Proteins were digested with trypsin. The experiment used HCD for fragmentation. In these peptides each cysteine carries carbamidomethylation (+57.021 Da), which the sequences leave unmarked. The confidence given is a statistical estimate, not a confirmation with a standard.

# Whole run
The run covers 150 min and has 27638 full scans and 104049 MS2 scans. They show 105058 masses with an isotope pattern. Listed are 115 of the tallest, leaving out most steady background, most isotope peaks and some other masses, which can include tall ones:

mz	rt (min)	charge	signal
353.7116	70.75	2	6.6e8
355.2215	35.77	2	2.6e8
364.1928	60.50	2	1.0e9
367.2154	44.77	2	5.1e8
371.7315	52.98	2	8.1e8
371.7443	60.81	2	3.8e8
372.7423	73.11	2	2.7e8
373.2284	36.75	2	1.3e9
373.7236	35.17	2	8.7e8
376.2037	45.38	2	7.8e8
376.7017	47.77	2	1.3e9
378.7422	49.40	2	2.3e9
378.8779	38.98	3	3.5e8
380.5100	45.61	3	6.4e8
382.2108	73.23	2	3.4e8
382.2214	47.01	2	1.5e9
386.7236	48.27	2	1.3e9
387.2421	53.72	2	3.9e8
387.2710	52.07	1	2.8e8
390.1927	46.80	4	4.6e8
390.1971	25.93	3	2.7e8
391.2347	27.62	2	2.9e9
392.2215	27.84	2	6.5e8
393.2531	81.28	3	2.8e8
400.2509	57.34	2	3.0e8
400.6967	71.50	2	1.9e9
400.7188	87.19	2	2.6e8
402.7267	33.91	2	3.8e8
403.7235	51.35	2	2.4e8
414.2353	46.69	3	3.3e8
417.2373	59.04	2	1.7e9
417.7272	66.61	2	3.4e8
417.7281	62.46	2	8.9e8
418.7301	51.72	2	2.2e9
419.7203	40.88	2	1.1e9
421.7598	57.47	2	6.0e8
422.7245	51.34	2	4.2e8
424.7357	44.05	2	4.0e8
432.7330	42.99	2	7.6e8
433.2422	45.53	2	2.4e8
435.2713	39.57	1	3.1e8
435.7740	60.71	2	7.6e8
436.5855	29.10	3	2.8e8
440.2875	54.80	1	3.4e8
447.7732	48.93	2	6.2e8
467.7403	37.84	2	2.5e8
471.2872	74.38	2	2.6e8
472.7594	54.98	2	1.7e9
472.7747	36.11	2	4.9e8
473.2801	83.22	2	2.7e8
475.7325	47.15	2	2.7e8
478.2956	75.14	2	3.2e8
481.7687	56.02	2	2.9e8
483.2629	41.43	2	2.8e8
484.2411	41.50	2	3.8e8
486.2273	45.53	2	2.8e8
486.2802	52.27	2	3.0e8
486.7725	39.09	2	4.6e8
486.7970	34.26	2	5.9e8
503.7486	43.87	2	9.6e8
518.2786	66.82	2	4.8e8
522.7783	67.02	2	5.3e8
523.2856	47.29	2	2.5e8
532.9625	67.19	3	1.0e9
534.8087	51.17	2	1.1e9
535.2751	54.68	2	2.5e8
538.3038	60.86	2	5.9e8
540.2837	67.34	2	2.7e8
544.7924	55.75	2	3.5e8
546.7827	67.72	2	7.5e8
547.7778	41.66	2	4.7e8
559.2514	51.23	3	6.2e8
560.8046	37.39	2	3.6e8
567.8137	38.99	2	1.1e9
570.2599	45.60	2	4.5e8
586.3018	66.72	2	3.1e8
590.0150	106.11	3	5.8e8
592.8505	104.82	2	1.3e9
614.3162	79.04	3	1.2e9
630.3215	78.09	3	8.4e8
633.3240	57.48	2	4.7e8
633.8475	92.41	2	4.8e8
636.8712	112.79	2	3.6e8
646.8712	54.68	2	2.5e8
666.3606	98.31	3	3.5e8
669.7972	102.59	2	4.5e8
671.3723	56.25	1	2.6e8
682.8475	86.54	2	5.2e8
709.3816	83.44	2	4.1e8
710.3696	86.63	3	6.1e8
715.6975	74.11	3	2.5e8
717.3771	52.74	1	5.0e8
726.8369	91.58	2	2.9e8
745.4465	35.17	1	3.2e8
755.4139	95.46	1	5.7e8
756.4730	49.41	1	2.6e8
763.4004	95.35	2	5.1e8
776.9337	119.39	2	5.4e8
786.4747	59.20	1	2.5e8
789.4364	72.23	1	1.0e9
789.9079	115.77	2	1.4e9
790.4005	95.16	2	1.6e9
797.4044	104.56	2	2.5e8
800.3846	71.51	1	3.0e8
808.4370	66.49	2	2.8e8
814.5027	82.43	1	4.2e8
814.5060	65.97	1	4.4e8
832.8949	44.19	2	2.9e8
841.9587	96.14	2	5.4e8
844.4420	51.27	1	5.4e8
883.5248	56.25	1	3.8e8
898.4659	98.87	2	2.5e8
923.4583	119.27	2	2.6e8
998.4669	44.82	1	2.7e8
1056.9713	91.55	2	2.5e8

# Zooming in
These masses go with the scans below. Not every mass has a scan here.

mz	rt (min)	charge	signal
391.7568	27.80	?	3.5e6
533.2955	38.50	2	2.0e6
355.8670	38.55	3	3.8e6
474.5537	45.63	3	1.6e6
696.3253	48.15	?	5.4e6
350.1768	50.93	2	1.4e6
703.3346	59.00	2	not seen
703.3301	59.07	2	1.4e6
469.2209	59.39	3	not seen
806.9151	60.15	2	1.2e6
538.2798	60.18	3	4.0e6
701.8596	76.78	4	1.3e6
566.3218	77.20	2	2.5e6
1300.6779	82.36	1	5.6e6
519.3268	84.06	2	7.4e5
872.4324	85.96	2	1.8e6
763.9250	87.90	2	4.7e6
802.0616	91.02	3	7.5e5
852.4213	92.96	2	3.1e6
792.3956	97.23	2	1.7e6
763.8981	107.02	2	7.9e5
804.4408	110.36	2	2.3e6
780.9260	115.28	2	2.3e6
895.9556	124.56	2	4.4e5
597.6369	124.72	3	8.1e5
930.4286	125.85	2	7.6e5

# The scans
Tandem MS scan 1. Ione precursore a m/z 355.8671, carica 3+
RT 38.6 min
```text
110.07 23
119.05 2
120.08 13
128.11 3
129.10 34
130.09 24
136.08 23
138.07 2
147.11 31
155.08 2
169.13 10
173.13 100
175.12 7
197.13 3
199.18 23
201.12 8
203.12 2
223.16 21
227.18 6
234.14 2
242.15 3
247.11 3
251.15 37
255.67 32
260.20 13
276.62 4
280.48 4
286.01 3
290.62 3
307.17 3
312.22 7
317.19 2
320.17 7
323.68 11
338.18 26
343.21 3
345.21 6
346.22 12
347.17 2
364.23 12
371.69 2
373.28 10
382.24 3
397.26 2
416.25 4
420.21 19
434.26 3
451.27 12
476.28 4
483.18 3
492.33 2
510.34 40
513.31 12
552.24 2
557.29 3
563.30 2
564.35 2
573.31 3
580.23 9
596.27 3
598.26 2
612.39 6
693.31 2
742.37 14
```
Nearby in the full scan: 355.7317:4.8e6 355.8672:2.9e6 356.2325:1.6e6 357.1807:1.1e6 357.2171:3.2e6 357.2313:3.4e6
Identified fragments: 110.07 -> Imm-H, 129.10 -> y1-H2O, 130.09 -> y1-NH3, 147.11 -> y1, 199.18 -> a2, 227.18 -> b2, 260.20 -> y2, 280.48 -> y7+++, 371.69 -> y6++, 397.26 -> y3, 420.21 -> y7++, 483.18 -> int GQCH, 557.29 -> y4, 580.23 -> int PGQCH, 693.31 -> int PGQCHI, 742.37 -> y6
Candidate: ILPGQCHIK, 99%

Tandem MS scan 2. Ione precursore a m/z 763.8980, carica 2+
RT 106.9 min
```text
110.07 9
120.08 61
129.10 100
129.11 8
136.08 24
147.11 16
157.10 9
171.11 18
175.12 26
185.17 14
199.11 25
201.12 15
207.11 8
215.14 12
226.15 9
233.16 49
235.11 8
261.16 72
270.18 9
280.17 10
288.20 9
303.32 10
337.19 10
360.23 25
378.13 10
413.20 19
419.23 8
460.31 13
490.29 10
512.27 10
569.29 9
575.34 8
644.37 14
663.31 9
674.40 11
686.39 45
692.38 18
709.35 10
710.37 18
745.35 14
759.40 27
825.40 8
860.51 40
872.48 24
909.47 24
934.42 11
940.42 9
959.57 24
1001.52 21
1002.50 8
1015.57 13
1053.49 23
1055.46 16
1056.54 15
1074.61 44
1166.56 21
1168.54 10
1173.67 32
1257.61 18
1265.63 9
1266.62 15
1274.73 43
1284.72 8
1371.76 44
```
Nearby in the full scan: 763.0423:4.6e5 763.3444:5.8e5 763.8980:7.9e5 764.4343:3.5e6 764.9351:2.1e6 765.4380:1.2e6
Identified fragments: 120.08 -> Imm-F, 129.11 -> Imm-R, 136.08 -> Imm-Y, 171.11 -> b2, 175.12 -> y1, 270.18 -> b3, 709.35 -> y5, 909.47 -> y7, 1056.54 -> y8, 1257.61 -> y10
Candidate: IGVSNFSIEYLER, 80% or other, 20%

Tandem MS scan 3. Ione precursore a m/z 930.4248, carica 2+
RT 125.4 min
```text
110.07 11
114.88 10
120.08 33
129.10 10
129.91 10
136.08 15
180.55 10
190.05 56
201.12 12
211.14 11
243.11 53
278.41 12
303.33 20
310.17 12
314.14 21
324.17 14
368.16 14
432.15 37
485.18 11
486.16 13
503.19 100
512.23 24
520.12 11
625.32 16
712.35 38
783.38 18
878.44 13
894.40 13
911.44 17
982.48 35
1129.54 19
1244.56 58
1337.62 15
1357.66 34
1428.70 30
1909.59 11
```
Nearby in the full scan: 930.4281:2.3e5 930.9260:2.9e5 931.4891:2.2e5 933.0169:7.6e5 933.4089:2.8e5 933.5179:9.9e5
Identified fragments: 120.08 -> Imm-F, 129.10 -> y1-H2O, 136.08 -> Imm-Y, 190.05 -> b1, 201.12 -> int SI, 243.11 -> int NQ, 310.17 -> y2, 314.14 -> int NQA, 432.15 -> b3, 485.18 -> b4-H2O, 486.16 -> b4-NH3, 503.19 -> b4, 512.23 -> y4, 625.32 -> y5, 712.35 -> y6, 783.38 -> y7, 911.44 -> y8, 982.48 -> y9, 1129.54 -> y10, 1244.56 -> y11, 1357.66 -> y12, 1428.70 -> y13
Candidate: (ac)-M(ox)NQAIDFAQASIDSYK, 99%

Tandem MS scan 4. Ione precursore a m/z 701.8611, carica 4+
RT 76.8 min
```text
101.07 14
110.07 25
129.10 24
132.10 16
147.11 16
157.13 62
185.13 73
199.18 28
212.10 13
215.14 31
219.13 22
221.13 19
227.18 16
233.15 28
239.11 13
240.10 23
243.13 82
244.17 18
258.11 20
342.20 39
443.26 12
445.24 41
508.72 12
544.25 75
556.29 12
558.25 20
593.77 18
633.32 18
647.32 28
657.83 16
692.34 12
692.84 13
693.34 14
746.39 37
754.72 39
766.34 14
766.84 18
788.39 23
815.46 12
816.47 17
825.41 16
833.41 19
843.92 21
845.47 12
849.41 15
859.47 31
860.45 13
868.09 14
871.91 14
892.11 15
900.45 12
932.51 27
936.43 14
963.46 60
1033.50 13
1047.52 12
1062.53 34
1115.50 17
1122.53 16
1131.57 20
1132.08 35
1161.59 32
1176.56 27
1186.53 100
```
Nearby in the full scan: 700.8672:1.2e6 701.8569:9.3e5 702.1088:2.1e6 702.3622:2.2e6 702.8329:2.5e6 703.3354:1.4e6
Identified fragments: 101.07 -> Imm-Q, 110.07 -> Imm-H, 129.10 -> y1-H2O, 147.11 -> y1, 157.13 -> a2, 185.13 -> b2, 445.24 -> y4, 633.32 -> y6, 657.83 -> y13++, 746.39 -> y7, 754.72 -> y22+++, 788.39 -> y23+++, 843.92 -> y17++, 845.47 -> y8, 900.45 -> y18++, 932.51 -> y9, 1033.50 -> y20++, 1131.57 -> y22++, 1132.08 -> y22++ 13C
Candidate: IAEQTPVEHLSAVDSASHSVLSTPSNK, 99%

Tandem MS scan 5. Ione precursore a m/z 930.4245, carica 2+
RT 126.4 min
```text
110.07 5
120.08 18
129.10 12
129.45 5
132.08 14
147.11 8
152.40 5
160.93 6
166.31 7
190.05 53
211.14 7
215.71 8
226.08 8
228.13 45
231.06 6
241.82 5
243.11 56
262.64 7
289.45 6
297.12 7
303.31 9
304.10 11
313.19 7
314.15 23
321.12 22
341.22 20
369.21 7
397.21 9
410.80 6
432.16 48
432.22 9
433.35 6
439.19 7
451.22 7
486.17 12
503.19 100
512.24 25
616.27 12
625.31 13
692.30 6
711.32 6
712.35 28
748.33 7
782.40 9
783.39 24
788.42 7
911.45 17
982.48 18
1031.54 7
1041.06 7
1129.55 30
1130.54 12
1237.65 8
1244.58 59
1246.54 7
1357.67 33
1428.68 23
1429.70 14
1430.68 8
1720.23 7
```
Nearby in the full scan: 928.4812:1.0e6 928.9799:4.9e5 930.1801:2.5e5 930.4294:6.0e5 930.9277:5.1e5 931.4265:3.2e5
The same precursor as scan 3. Shared peaks include that scan's y6, y7, y8, y9, y10, y11, y12 and y13.
Identified fragments: 120.08 -> Imm-F, 129.10 -> y1-H2O, 147.11 -> y1, 190.05 -> b1, 243.11 -> int NQ, 304.10 -> b2, 313.19 -> int QAI, 314.15 -> int NQA, 397.21 -> y3, 432.16 -> b3, 439.19 -> b4-CH4SO, 486.17 -> b4-NH3, 503.19 -> b4, 512.24 -> y4, 616.27 -> b5, 625.31 -> y5, 712.35 -> y6, 783.39 -> y7, 911.45 -> y8, 982.48 -> y9, 1129.55 -> y10, 1244.58 -> y11, 1357.67 -> y12, 1428.68 -> y13
Candidate: (ac)-M(ox)NQAIDFAQASIDSYK, 99%

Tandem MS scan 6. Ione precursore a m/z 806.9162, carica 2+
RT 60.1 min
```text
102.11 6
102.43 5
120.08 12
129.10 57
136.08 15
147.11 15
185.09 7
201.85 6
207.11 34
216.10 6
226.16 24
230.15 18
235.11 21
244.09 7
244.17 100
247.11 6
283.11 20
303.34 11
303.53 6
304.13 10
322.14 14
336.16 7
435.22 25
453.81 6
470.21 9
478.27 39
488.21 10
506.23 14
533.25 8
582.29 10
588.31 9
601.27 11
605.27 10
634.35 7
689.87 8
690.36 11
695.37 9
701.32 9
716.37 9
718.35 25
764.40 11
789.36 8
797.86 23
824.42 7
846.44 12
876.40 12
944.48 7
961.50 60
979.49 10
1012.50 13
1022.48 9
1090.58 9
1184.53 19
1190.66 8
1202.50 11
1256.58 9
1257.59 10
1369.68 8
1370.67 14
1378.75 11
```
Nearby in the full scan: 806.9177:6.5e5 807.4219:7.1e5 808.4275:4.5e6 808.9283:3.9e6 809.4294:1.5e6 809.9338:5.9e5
Identified fragments: 120.08 -> Imm-F, 129.10 -> y1-H2O, 136.08 -> Imm-Y, 147.11 -> y1, 207.11 -> a2, 226.16 -> y2-H2O, 230.15 -> int TK, 235.11 -> b2, 244.17 -> y2, 304.13 -> b3-H2O, 322.14 -> b3, 506.23 -> b5-H2O, 634.35 -> y5, 689.87 -> y12++, 690.36 -> y12++ 13C, 846.44 -> y7-H2O, 944.48 -> y8-NH3, 961.50 -> y8, 979.49 -> b9, 1190.66 -> y10, 1256.58 -> b11, 1257.59 -> b11 13C, 1369.68 -> b12
Candidate: SFSTTKPTEYNLPK, 99%

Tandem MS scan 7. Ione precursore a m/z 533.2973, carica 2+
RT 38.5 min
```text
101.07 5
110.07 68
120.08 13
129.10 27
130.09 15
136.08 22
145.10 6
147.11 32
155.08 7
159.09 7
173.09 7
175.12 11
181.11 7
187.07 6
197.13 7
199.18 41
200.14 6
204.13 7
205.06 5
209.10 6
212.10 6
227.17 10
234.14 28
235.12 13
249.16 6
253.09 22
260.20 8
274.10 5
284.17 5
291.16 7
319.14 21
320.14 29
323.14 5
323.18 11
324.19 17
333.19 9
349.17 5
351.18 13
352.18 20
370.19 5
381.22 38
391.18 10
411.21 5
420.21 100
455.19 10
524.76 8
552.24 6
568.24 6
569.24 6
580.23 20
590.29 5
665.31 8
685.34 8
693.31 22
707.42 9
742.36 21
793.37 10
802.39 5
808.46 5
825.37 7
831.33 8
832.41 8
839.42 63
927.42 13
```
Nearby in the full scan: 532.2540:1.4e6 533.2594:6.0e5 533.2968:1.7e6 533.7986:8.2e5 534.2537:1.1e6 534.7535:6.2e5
The same neutral mass as scan 1, in a different charge state and at about the same time. The peaks in common include scan 1's b2, y1, y2, y6 and y7++.
Identified fragments: 101.07 -> Imm-Q, 110.07 -> Imm-H, 129.10 -> y1-H2O, 130.09 -> y1-NH3, 147.11 -> y1, 199.18 -> a2, 227.17 -> b2, 260.20 -> y2, 420.21 -> y7++, 580.23 -> int PGQCH, 685.34 -> y5, 693.31 -> int PGQCHI, 742.36 -> y6, 839.42 -> y7
Candidate: ILPGQCHIK, 99%

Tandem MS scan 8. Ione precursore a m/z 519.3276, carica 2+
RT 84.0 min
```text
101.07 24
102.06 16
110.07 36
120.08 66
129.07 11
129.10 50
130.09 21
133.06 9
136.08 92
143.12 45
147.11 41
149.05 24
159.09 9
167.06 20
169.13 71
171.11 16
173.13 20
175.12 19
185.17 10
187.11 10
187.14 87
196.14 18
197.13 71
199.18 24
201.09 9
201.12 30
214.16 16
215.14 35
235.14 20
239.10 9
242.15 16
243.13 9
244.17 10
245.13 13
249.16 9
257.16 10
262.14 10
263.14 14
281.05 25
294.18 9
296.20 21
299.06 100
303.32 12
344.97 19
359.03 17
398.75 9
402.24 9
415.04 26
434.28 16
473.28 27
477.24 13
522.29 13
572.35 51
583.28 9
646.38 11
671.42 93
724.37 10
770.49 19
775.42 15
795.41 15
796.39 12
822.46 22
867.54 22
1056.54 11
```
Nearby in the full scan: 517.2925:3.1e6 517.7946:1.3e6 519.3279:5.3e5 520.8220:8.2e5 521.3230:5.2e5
Identified fragments: 143.12 -> a2, 171.11 -> b2, 175.12 -> y1, 402.24 -> y3, 434.28 -> y8++, 473.28 -> y4, 572.35 -> y5, 671.42 -> y6, 770.49 -> y7, 867.54 -> y8
Candidate: GIPVVVAINR, 99%

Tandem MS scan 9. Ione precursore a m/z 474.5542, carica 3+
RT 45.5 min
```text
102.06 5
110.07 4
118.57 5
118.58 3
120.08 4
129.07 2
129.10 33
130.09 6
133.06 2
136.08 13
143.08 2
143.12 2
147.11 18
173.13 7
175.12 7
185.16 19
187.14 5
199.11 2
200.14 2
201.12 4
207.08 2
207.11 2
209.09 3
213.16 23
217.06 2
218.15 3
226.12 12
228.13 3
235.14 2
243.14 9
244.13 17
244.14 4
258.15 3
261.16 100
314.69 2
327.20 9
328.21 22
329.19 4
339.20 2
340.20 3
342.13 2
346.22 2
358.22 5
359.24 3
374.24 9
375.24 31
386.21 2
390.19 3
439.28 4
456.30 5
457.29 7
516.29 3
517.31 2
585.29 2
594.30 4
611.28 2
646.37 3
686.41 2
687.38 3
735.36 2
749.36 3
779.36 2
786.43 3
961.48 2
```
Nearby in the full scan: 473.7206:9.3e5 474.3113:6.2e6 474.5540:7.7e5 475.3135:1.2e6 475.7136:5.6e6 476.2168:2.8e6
Identified fragments: 102.06 -> Imm-E, 129.10 -> y1-H2O, 130.09 -> y1-NH3, 147.11 -> y1, 207.08 -> a2, 217.06 -> b2-H2O, 314.69 -> y5-H2O++, 585.29 -> y10-H2O++, 594.30 -> y10++, 646.37 -> y5, 961.48 -> y8
Candidate: M(ox)SPEDAEEELKK, 65% or other, 35%

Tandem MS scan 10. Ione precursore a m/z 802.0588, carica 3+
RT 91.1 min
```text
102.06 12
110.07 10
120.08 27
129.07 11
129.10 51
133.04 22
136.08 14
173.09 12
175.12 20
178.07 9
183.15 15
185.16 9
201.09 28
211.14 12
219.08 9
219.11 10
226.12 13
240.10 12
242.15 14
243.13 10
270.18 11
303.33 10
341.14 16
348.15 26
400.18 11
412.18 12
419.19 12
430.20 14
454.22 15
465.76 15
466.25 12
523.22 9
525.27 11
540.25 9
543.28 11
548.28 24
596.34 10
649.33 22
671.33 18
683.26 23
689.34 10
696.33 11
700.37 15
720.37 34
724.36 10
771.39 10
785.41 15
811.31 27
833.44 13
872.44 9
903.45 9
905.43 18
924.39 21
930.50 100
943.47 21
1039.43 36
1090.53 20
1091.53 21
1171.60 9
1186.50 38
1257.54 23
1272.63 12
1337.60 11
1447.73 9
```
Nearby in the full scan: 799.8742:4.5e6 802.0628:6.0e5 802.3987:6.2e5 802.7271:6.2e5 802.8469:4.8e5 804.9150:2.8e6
Identified fragments: 102.06 -> a1, 120.08 -> Imm-F, 133.04 -> Imm-C(cam), 175.12 -> y1, 226.12 -> y3++, 240.10 -> b2-H2O, 341.14 -> b3-H2O, 454.22 -> b4-H2O, 465.76 -> y8++, 548.28 -> y4, 649.33 -> y5, 720.37 -> y6, 833.44 -> y7, 930.50 -> y8, 1090.53 -> y9, 1091.53 -> y9 13C, 1337.60 -> y11
Candidate: EQTLKPQLESCCPLATPFER, 90%

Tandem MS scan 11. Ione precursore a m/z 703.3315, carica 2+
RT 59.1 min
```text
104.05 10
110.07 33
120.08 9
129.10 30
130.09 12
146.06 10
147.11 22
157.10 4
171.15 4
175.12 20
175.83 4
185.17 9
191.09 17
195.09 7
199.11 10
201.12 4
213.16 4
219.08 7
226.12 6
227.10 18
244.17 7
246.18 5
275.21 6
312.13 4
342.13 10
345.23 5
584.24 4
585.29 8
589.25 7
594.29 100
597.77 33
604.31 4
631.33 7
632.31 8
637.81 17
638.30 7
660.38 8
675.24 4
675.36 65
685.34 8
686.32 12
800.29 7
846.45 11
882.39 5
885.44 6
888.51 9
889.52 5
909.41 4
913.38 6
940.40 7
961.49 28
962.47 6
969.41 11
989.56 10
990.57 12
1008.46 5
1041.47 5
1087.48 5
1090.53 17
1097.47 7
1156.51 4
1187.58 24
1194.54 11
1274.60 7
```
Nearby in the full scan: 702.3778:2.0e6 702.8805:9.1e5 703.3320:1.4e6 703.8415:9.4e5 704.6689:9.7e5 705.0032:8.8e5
Identified fragments: 104.05 -> Imm-M, 129.10 -> y1-H2O, 130.09 -> y1-NH3, 147.11 -> y1, 191.09 -> a2, 219.08 -> b2, 275.21 -> y2, 342.13 -> int PED, 585.29 -> y10-H2O++, 594.29 -> y10++, 637.81 -> y11++, 961.49 -> y8, 1090.53 -> y9, 1187.58 -> y10, 1274.60 -> y11
Candidate: MSPEDAEEELKK, 99%

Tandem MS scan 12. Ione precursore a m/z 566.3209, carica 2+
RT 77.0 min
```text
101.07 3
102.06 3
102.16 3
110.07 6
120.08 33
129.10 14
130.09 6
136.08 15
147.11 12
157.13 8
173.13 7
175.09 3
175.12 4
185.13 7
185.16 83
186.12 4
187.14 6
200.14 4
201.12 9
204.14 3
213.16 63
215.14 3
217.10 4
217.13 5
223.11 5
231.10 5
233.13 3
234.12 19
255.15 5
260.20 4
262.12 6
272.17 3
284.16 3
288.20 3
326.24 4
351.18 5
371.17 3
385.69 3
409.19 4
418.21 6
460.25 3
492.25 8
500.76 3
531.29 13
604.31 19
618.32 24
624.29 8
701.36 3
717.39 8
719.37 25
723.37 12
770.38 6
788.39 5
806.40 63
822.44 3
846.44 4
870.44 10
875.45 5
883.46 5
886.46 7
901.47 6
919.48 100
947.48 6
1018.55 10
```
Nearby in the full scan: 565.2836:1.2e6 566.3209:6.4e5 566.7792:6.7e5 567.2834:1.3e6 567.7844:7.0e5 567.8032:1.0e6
Identified fragments: 173.13 -> int LS-CO, 175.12 -> y1, 185.16 -> a2, 201.12 -> int LS, 213.16 -> b2, 255.15 -> y2-NH3, 272.17 -> y2, 326.24 -> b3, 351.18 -> y7-H2O++, 531.29 -> y5, 618.32 -> y6, 701.36 -> y7-H2O, 719.37 -> y7, 788.39 -> y8-H2O, 806.40 -> y8, 901.47 -> y9-H2O, 919.48 -> y9, 1018.55 -> y10
Candidate: IVLSTSGTTPR, 99%

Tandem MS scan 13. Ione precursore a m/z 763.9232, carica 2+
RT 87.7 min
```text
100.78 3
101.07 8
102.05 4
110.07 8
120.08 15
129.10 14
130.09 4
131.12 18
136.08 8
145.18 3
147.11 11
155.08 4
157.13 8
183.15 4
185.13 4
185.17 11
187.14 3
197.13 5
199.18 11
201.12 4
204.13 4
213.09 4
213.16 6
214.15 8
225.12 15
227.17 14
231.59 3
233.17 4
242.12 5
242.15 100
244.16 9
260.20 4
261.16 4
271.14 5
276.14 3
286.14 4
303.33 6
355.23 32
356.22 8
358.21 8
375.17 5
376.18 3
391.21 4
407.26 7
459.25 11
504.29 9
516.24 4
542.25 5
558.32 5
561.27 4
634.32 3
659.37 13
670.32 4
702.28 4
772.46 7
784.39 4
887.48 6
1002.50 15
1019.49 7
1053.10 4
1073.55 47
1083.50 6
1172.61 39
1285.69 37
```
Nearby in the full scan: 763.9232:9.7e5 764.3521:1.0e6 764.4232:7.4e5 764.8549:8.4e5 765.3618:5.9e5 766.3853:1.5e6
Identified fragments: 101.07 -> Imm-Q, 129.10 -> y1-H2O, 130.09 -> y1-NH3, 147.11 -> y1, 185.17 -> int IV-CO, 201.12 -> int TV, 213.16 -> int IV, 214.15 -> a2, 225.12 -> b2-NH3, 242.15 -> b2, 244.16 -> y2, 286.14 -> int VAD, 355.23 -> b3, 358.21 -> y3, 459.25 -> y4, 558.32 -> y5, 659.37 -> y6, 772.46 -> y7, 887.48 -> y8, 1002.50 -> y9, 1073.55 -> y10, 1172.61 -> y11, 1285.69 -> y12
Candidate: IQIVADDLTVTNPK, 99%

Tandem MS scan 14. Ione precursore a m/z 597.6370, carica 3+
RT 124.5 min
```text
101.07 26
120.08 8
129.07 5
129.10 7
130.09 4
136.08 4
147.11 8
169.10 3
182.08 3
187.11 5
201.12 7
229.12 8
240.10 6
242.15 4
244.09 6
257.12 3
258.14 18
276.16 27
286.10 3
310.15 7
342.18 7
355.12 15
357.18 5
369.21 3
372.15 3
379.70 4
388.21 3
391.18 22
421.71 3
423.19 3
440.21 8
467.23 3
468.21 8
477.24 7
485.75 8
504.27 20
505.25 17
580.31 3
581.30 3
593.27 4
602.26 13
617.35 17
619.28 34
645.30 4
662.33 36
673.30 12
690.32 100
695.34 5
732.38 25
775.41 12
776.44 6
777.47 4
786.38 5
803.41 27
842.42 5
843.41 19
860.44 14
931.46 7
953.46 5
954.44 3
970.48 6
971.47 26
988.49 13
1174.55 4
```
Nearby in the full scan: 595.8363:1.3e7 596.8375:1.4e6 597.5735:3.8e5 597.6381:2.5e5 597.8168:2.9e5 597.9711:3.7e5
Identified fragments: 101.07 -> Imm-Q, 120.08 -> Imm-F, 129.10 -> y1-H2O, 130.09 -> y1-NH3, 136.08 -> Imm-Y, 147.11 -> y1, 201.12 -> int DL-CO, 229.12 -> int DL, 242.15 -> int IQ, 244.09 -> int QD, 257.12 -> int QQ, 258.14 -> y2-H2O, 276.16 -> y2, 342.18 -> b3, 357.18 -> int QDL, 372.15 -> int QQD, 391.18 -> y3, 421.71 -> y7-H2O++, 485.75 -> y8-H2O++, 504.27 -> y4, 505.25 -> b4, 593.27 -> int PFYNA, 602.26 -> b5-NH3, 617.35 -> y5, 619.28 -> b5, 662.33 -> a6, 673.30 -> b6-NH3, 690.32 -> b6, 732.38 -> y6, 775.41 -> a7, 786.38 -> b7-NH3, 803.41 -> b7, 842.42 -> y7-H2O, 843.41 -> y7-NH3, 860.44 -> y7, 931.46 -> b8, 970.48 -> y8-H2O, 971.47 -> y8-NH3, 988.49 -> y8, 1174.55 -> b10
Candidate: PPFYNAIQQDLLDEK, 99%

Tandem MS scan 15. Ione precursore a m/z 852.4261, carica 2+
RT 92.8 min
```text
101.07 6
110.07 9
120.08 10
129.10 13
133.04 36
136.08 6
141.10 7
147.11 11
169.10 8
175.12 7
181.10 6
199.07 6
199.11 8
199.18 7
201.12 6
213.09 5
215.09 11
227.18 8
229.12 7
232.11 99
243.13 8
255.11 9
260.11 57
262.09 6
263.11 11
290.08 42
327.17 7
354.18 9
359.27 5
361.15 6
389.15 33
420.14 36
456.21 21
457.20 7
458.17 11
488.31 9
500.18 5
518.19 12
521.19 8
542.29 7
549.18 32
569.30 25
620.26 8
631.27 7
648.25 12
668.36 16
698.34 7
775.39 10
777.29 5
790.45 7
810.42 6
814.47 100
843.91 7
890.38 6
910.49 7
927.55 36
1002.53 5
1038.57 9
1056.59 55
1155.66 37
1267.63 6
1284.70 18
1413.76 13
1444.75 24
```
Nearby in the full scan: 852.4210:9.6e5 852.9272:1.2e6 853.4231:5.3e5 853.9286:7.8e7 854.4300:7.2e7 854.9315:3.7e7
Identified fragments: 101.07 -> Imm-Q, 129.10 -> y1-H2O, 133.04 -> a1, 147.11 -> y1, 181.10 -> int PT-H2O, 199.11 -> int PT, 201.12 -> int EV-CO, 229.12 -> int EV, 232.11 -> a2, 243.13 -> int EL, 260.11 -> b2, 262.09 -> int CE-CO, 290.08 -> int CE, 327.17 -> int PTQ, 359.27 -> y3, 389.15 -> int VCE, 420.14 -> b3, 456.21 -> int PTQE, 488.31 -> y4, 518.19 -> int CEVE, 521.19 -> a4, 549.18 -> b4, 569.30 -> int PTQEL, 620.26 -> a5, 648.25 -> b5, 668.36 -> int PTQELV, 777.29 -> b6, 814.47 -> y7, 843.91 -> precursor-NH3++, 890.38 -> b7, 927.55 -> y8, 1038.57 -> y9-H2O, 1056.59 -> y9, 1155.66 -> y10, 1284.70 -> y11, 1444.75 -> y12
Candidate: CVCEVELPTQELVK, 99%

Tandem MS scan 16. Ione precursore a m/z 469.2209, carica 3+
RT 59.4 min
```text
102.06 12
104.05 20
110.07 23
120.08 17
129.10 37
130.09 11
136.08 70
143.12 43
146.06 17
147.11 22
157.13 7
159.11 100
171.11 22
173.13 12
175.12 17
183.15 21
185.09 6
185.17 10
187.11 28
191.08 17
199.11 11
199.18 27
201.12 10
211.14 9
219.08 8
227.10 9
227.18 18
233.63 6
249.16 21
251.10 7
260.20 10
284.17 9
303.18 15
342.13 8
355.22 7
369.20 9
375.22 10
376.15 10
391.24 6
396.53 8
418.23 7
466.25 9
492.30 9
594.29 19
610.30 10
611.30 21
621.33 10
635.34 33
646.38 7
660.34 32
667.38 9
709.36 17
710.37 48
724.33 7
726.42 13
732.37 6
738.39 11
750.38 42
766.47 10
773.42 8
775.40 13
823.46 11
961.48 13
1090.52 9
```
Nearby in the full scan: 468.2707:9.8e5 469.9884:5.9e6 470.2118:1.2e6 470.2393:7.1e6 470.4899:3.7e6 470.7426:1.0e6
Same neutral mass as scan 11, at another charge and at about the same time. Shared peaks include scan 11's b2, y1, y8, y9 and y10++.
Identified fragments: 102.06 -> Imm-E, 104.05 -> Imm-M, 129.10 -> y1-H2O, 130.09 -> y1-NH3, 147.11 -> y1, 191.08 -> a2, 219.08 -> b2, 396.53 -> y10+++, 594.29 -> y10++, 646.38 -> y5, 961.48 -> y8, 1090.52 -> y9
Candidate: MSPEDAEEELKK, 85% or other, 15%

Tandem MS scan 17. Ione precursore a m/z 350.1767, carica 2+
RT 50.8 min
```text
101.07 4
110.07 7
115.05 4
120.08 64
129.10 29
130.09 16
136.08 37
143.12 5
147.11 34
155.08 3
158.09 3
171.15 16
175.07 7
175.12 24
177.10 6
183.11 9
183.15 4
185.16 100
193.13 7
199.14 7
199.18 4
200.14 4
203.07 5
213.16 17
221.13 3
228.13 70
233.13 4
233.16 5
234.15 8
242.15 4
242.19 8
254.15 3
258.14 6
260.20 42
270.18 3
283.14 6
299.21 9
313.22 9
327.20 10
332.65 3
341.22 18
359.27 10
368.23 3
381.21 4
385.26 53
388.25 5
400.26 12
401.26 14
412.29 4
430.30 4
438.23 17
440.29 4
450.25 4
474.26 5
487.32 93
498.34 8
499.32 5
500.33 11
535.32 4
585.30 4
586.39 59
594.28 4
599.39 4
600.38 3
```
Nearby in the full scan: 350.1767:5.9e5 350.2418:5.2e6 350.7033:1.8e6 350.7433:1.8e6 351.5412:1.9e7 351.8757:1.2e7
Identified fragments: 115.05 -> b2, 120.08 -> Imm-F, 129.10 -> y1-H2O, 130.09 -> y1-NH3, 147.11 -> y1, 234.15 -> y2, 381.21 -> y3, 438.23 -> y4, 585.30 -> y5
Candidate: GGFGFSK, 75% or other, 25%

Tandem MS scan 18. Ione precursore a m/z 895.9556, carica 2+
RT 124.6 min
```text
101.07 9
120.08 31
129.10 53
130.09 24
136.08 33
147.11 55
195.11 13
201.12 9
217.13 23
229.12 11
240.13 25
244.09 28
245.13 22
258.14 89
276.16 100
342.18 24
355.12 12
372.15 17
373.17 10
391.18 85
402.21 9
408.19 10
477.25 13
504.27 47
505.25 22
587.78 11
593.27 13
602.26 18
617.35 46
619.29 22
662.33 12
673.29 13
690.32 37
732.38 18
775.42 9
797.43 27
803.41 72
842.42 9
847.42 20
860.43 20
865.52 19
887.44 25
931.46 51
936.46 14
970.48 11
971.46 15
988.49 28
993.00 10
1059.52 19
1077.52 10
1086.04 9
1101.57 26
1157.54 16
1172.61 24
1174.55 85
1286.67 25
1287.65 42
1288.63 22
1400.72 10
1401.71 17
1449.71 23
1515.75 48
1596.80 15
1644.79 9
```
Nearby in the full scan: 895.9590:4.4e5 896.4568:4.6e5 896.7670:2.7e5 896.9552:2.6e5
The same neutral mass as scan 14, at another charge and at about the same time. Shared peaks include scan 14's y1, y2, y3, y4, y5, y6, y7 and y8.
Identified fragments: 101.07 -> Imm-Q, 120.08 -> Imm-F, 129.10 -> y1-H2O, 130.09 -> y1-NH3, 136.08 -> Imm-Y, 147.11 -> y1, 195.11 -> b2, 201.12 -> int DL-CO, 217.13 -> int PF-CO, 229.12 -> int DL, 244.09 -> int QD, 245.13 -> int PF, 258.14 -> y2-H2O, 276.16 -> y2, 342.18 -> b3, 372.15 -> int QQD, 373.17 -> y3-H2O, 391.18 -> y3, 408.19 -> int PFY, 504.27 -> y4, 593.27 -> int PFYNA, 602.26 -> b5-NH3, 617.35 -> y5, 619.29 -> b5, 662.33 -> a6, 673.29 -> b6-NH3, 690.32 -> b6, 732.38 -> y6, 775.42 -> a7, 803.41 -> b7, 842.42 -> y7-H2O, 847.42 -> y14++, 860.43 -> y7, 887.44 -> precursor-NH3++, 931.46 -> b8, 970.48 -> y8-H2O, 971.46 -> y8-NH3, 988.49 -> y8, 1059.52 -> b9, 1101.57 -> y9, 1157.54 -> b10-NH3, 1172.61 -> y10, 1174.55 -> b10, 1286.67 -> y11, 1287.65 -> b11, 1400.72 -> b12, 1449.71 -> y12, 1515.75 -> b13, 1596.80 -> y13, 1644.79 -> b14
Candidate: PPFYNAIQQDLLDEK, 99%

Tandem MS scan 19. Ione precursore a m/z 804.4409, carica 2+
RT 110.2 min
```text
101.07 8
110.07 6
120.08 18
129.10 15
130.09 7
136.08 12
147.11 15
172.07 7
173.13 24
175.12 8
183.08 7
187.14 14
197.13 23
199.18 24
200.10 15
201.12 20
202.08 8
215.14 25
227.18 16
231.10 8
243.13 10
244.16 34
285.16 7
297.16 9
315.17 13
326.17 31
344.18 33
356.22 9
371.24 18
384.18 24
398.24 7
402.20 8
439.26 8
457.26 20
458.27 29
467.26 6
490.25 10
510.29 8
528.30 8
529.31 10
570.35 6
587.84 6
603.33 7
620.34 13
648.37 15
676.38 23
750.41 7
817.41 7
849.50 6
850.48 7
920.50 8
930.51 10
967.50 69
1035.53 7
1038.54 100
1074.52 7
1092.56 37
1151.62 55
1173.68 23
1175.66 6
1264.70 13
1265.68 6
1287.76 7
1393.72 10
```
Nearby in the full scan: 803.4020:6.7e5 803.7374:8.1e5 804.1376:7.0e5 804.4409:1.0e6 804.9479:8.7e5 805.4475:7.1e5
Identified fragments: 101.07 -> Imm-Q, 120.08 -> Imm-F, 136.08 -> Imm-Y, 175.12 -> y1, 187.14 -> a2, 197.13 -> b2-H2O, 199.18 -> int LL-CO, 215.14 -> b2, 227.18 -> int LL, 231.10 -> int TE, 243.13 -> int EL, 326.17 -> b3-H2O, 344.18 -> b3, 371.24 -> y3, 439.26 -> b4-H2O, 457.26 -> b4, 458.27 -> y4, 529.31 -> y5, 570.35 -> b5, 676.38 -> y6, 967.50 -> y8, 1038.54 -> y9, 1151.62 -> y10, 1264.70 -> y11
Candidate: LTELLAYQFASPVR, 99%

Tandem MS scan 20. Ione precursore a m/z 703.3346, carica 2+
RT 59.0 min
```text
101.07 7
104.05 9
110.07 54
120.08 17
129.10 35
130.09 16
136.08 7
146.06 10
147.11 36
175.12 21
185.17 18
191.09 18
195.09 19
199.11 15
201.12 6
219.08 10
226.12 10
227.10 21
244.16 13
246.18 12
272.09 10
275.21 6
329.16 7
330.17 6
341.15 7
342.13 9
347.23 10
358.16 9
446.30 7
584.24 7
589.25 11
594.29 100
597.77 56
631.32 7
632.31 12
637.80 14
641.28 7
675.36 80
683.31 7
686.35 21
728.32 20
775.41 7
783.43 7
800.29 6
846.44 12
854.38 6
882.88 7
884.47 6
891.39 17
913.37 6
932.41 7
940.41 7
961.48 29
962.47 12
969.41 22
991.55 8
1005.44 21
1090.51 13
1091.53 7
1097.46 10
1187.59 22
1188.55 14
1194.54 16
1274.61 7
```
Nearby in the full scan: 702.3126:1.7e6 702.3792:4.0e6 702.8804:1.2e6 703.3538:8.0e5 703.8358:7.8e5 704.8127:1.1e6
The same precursor as scan 11 and at about the same time. Shared peaks include that scan's y1, y2, y8, y9, y10, y10++, y11 and y11++.
Identified fragments: 104.05 -> Imm-M, 129.10 -> y1-H2O, 130.09 -> y1-NH3, 147.11 -> y1, 191.09 -> a2, 219.08 -> b2, 275.21 -> y2, 342.13 -> int PED, 594.29 -> y10++, 637.80 -> y11++, 775.41 -> y6, 846.44 -> y7, 961.48 -> y8, 1090.51 -> y9, 1187.59 -> y10, 1274.61 -> y11
Candidate: MSPEDAEEELKK, 90%

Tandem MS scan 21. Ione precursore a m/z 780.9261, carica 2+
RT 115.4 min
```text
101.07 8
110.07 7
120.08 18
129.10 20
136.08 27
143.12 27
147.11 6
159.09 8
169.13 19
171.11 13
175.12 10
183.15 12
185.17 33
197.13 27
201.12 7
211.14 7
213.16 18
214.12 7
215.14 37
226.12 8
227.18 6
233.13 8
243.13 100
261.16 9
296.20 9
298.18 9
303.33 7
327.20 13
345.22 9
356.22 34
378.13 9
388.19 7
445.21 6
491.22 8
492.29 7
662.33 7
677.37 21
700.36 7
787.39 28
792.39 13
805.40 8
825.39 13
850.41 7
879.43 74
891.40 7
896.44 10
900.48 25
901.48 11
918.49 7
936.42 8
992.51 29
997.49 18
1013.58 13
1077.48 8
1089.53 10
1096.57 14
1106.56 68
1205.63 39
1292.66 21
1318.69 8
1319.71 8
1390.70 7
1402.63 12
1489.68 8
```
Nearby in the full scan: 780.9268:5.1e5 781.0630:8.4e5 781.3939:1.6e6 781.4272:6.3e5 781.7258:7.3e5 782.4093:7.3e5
Identified fragments: 120.08 -> Imm-F, 143.12 -> int GL-CO, 171.11 -> int GL, 175.12 -> y1, 185.17 -> int IV-CO, 201.12 -> int LS, 213.16 -> int IV, 214.12 -> int VN, 215.14 -> a2, 243.13 -> b2, 327.20 -> int IVN, 345.22 -> y3, 356.22 -> b3, 388.19 -> y7-NH3++, 492.29 -> y4, 677.37 -> y6, 792.39 -> y7, 879.43 -> y8, 992.51 -> y9, 1089.53 -> y10-NH3, 1106.56 -> y10, 1205.63 -> y11
Candidate: LEIVNLSDNAFGLR, 99%

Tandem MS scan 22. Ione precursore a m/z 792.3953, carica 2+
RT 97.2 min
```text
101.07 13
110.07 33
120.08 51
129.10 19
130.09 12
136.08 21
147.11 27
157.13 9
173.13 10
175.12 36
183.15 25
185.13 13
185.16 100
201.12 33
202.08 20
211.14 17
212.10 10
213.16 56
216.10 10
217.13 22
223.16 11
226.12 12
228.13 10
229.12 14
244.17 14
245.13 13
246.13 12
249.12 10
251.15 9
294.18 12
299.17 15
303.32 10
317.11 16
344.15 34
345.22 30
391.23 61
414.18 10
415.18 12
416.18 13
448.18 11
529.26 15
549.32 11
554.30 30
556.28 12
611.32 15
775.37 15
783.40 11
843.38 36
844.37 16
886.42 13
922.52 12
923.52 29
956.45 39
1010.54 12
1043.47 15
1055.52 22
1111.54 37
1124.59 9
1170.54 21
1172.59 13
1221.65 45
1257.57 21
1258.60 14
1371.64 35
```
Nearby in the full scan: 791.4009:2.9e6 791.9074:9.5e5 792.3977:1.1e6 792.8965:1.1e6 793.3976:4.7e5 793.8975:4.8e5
Identified fragments: 120.08 -> Imm-F, 129.10 -> y1-H2O, 130.09 -> y1-NH3, 136.08 -> Imm-Y, 147.11 -> y1, 185.16 -> a2, 202.08 -> int NS, 213.16 -> b2, 217.13 -> int PF-CO, 228.13 -> int LN, 245.13 -> int PF, 294.18 -> y2, 317.11 -> int NSD, 391.23 -> y3, 416.18 -> int NSDV, 529.26 -> b5, 554.30 -> y4, 783.40 -> precursor-H2O++, 843.38 -> y6, 956.45 -> y7, 1055.52 -> y8, 1170.54 -> y9, 1257.57 -> y10, 1371.64 -> y11
Candidate: VLNSDVICEYPFK, 99%

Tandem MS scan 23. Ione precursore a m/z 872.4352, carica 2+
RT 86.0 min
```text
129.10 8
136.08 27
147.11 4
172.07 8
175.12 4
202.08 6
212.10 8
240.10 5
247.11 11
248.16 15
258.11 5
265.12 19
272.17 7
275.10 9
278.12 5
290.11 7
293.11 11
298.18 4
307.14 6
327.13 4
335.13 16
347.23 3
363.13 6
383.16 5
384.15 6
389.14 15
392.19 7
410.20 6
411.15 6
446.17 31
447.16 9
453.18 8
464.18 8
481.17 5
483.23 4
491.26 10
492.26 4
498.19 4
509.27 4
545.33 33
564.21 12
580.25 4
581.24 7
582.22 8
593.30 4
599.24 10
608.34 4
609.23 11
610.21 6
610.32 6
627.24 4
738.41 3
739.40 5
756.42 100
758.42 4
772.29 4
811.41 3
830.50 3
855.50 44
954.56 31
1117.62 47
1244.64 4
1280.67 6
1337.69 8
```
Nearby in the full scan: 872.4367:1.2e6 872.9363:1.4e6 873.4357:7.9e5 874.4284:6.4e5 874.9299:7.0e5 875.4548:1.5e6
Identified fragments: 129.10 -> y1-H2O, 136.08 -> Imm-Y, 147.11 -> y1, 172.07 -> int NG, 212.10 -> int PN, 248.16 -> y2, 265.12 -> a2, 275.10 -> b2-H2O, 278.12 -> int YN, 293.11 -> b2, 298.18 -> int PTV, 327.13 -> int YY, 335.13 -> int YNG, 347.23 -> y3, 384.15 -> int GYY, 389.14 -> b3-H2O, 410.20 -> int PNPT, 446.17 -> b4-H2O, 464.18 -> b4, 509.27 -> int PNPTV, 545.33 -> y5, 599.24 -> a5, 609.23 -> b5-H2O, 610.21 -> b5-NH3, 610.32 -> int PNPTVT, 627.24 -> b5, 738.41 -> y7-H2O, 739.40 -> y7-NH3, 756.42 -> y7, 772.29 -> b6-H2O, 855.50 -> y8, 954.56 -> y9, 1117.62 -> y10, 1280.67 -> y11, 1337.69 -> y12
Candidate: EYNGYYVVPNPTVTK, 99%

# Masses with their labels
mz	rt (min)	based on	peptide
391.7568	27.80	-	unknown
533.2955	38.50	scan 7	ILPGQCHIK
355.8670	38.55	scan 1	ILPGQCHIK
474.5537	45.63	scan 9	M(ox)SPEDAEEELKK (uncertain)
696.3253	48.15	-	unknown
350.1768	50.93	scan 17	GGFGFSK (uncertain)
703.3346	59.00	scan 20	MSPEDAEEELKK
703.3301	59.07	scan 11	MSPEDAEEELKK
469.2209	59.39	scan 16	MSPEDAEEELKK
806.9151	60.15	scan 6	SFSTTKPTEYNLPK
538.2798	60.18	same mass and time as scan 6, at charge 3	SFSTTKPTEYNLPK
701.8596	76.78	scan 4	IAEQTPVEHLSAVDSASHSVLSTPSNK
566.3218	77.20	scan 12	IVLSTSGTTPR
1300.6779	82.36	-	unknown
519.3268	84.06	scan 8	GIPVVVAINR
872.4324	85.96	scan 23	EYNGYYVVPNPTVTK
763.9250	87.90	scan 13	IQIVADDLTVTNPK
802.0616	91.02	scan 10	EQTLKPQLESCCPLATPFER
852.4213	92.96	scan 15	CVCEVELPTQELVK
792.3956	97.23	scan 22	VLNSDVICEYPFK
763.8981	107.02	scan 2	IGVSNFSIEYLER (uncertain)
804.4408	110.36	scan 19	LTELLAYQFASPVR
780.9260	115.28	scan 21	LEIVNLSDNAFGLR
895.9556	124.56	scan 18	PPFYNAIQQDLLDEK
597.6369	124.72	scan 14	PPFYNAIQQDLLDEK
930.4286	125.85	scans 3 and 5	(ac)-M(ox)NQAIDFAQASIDSYK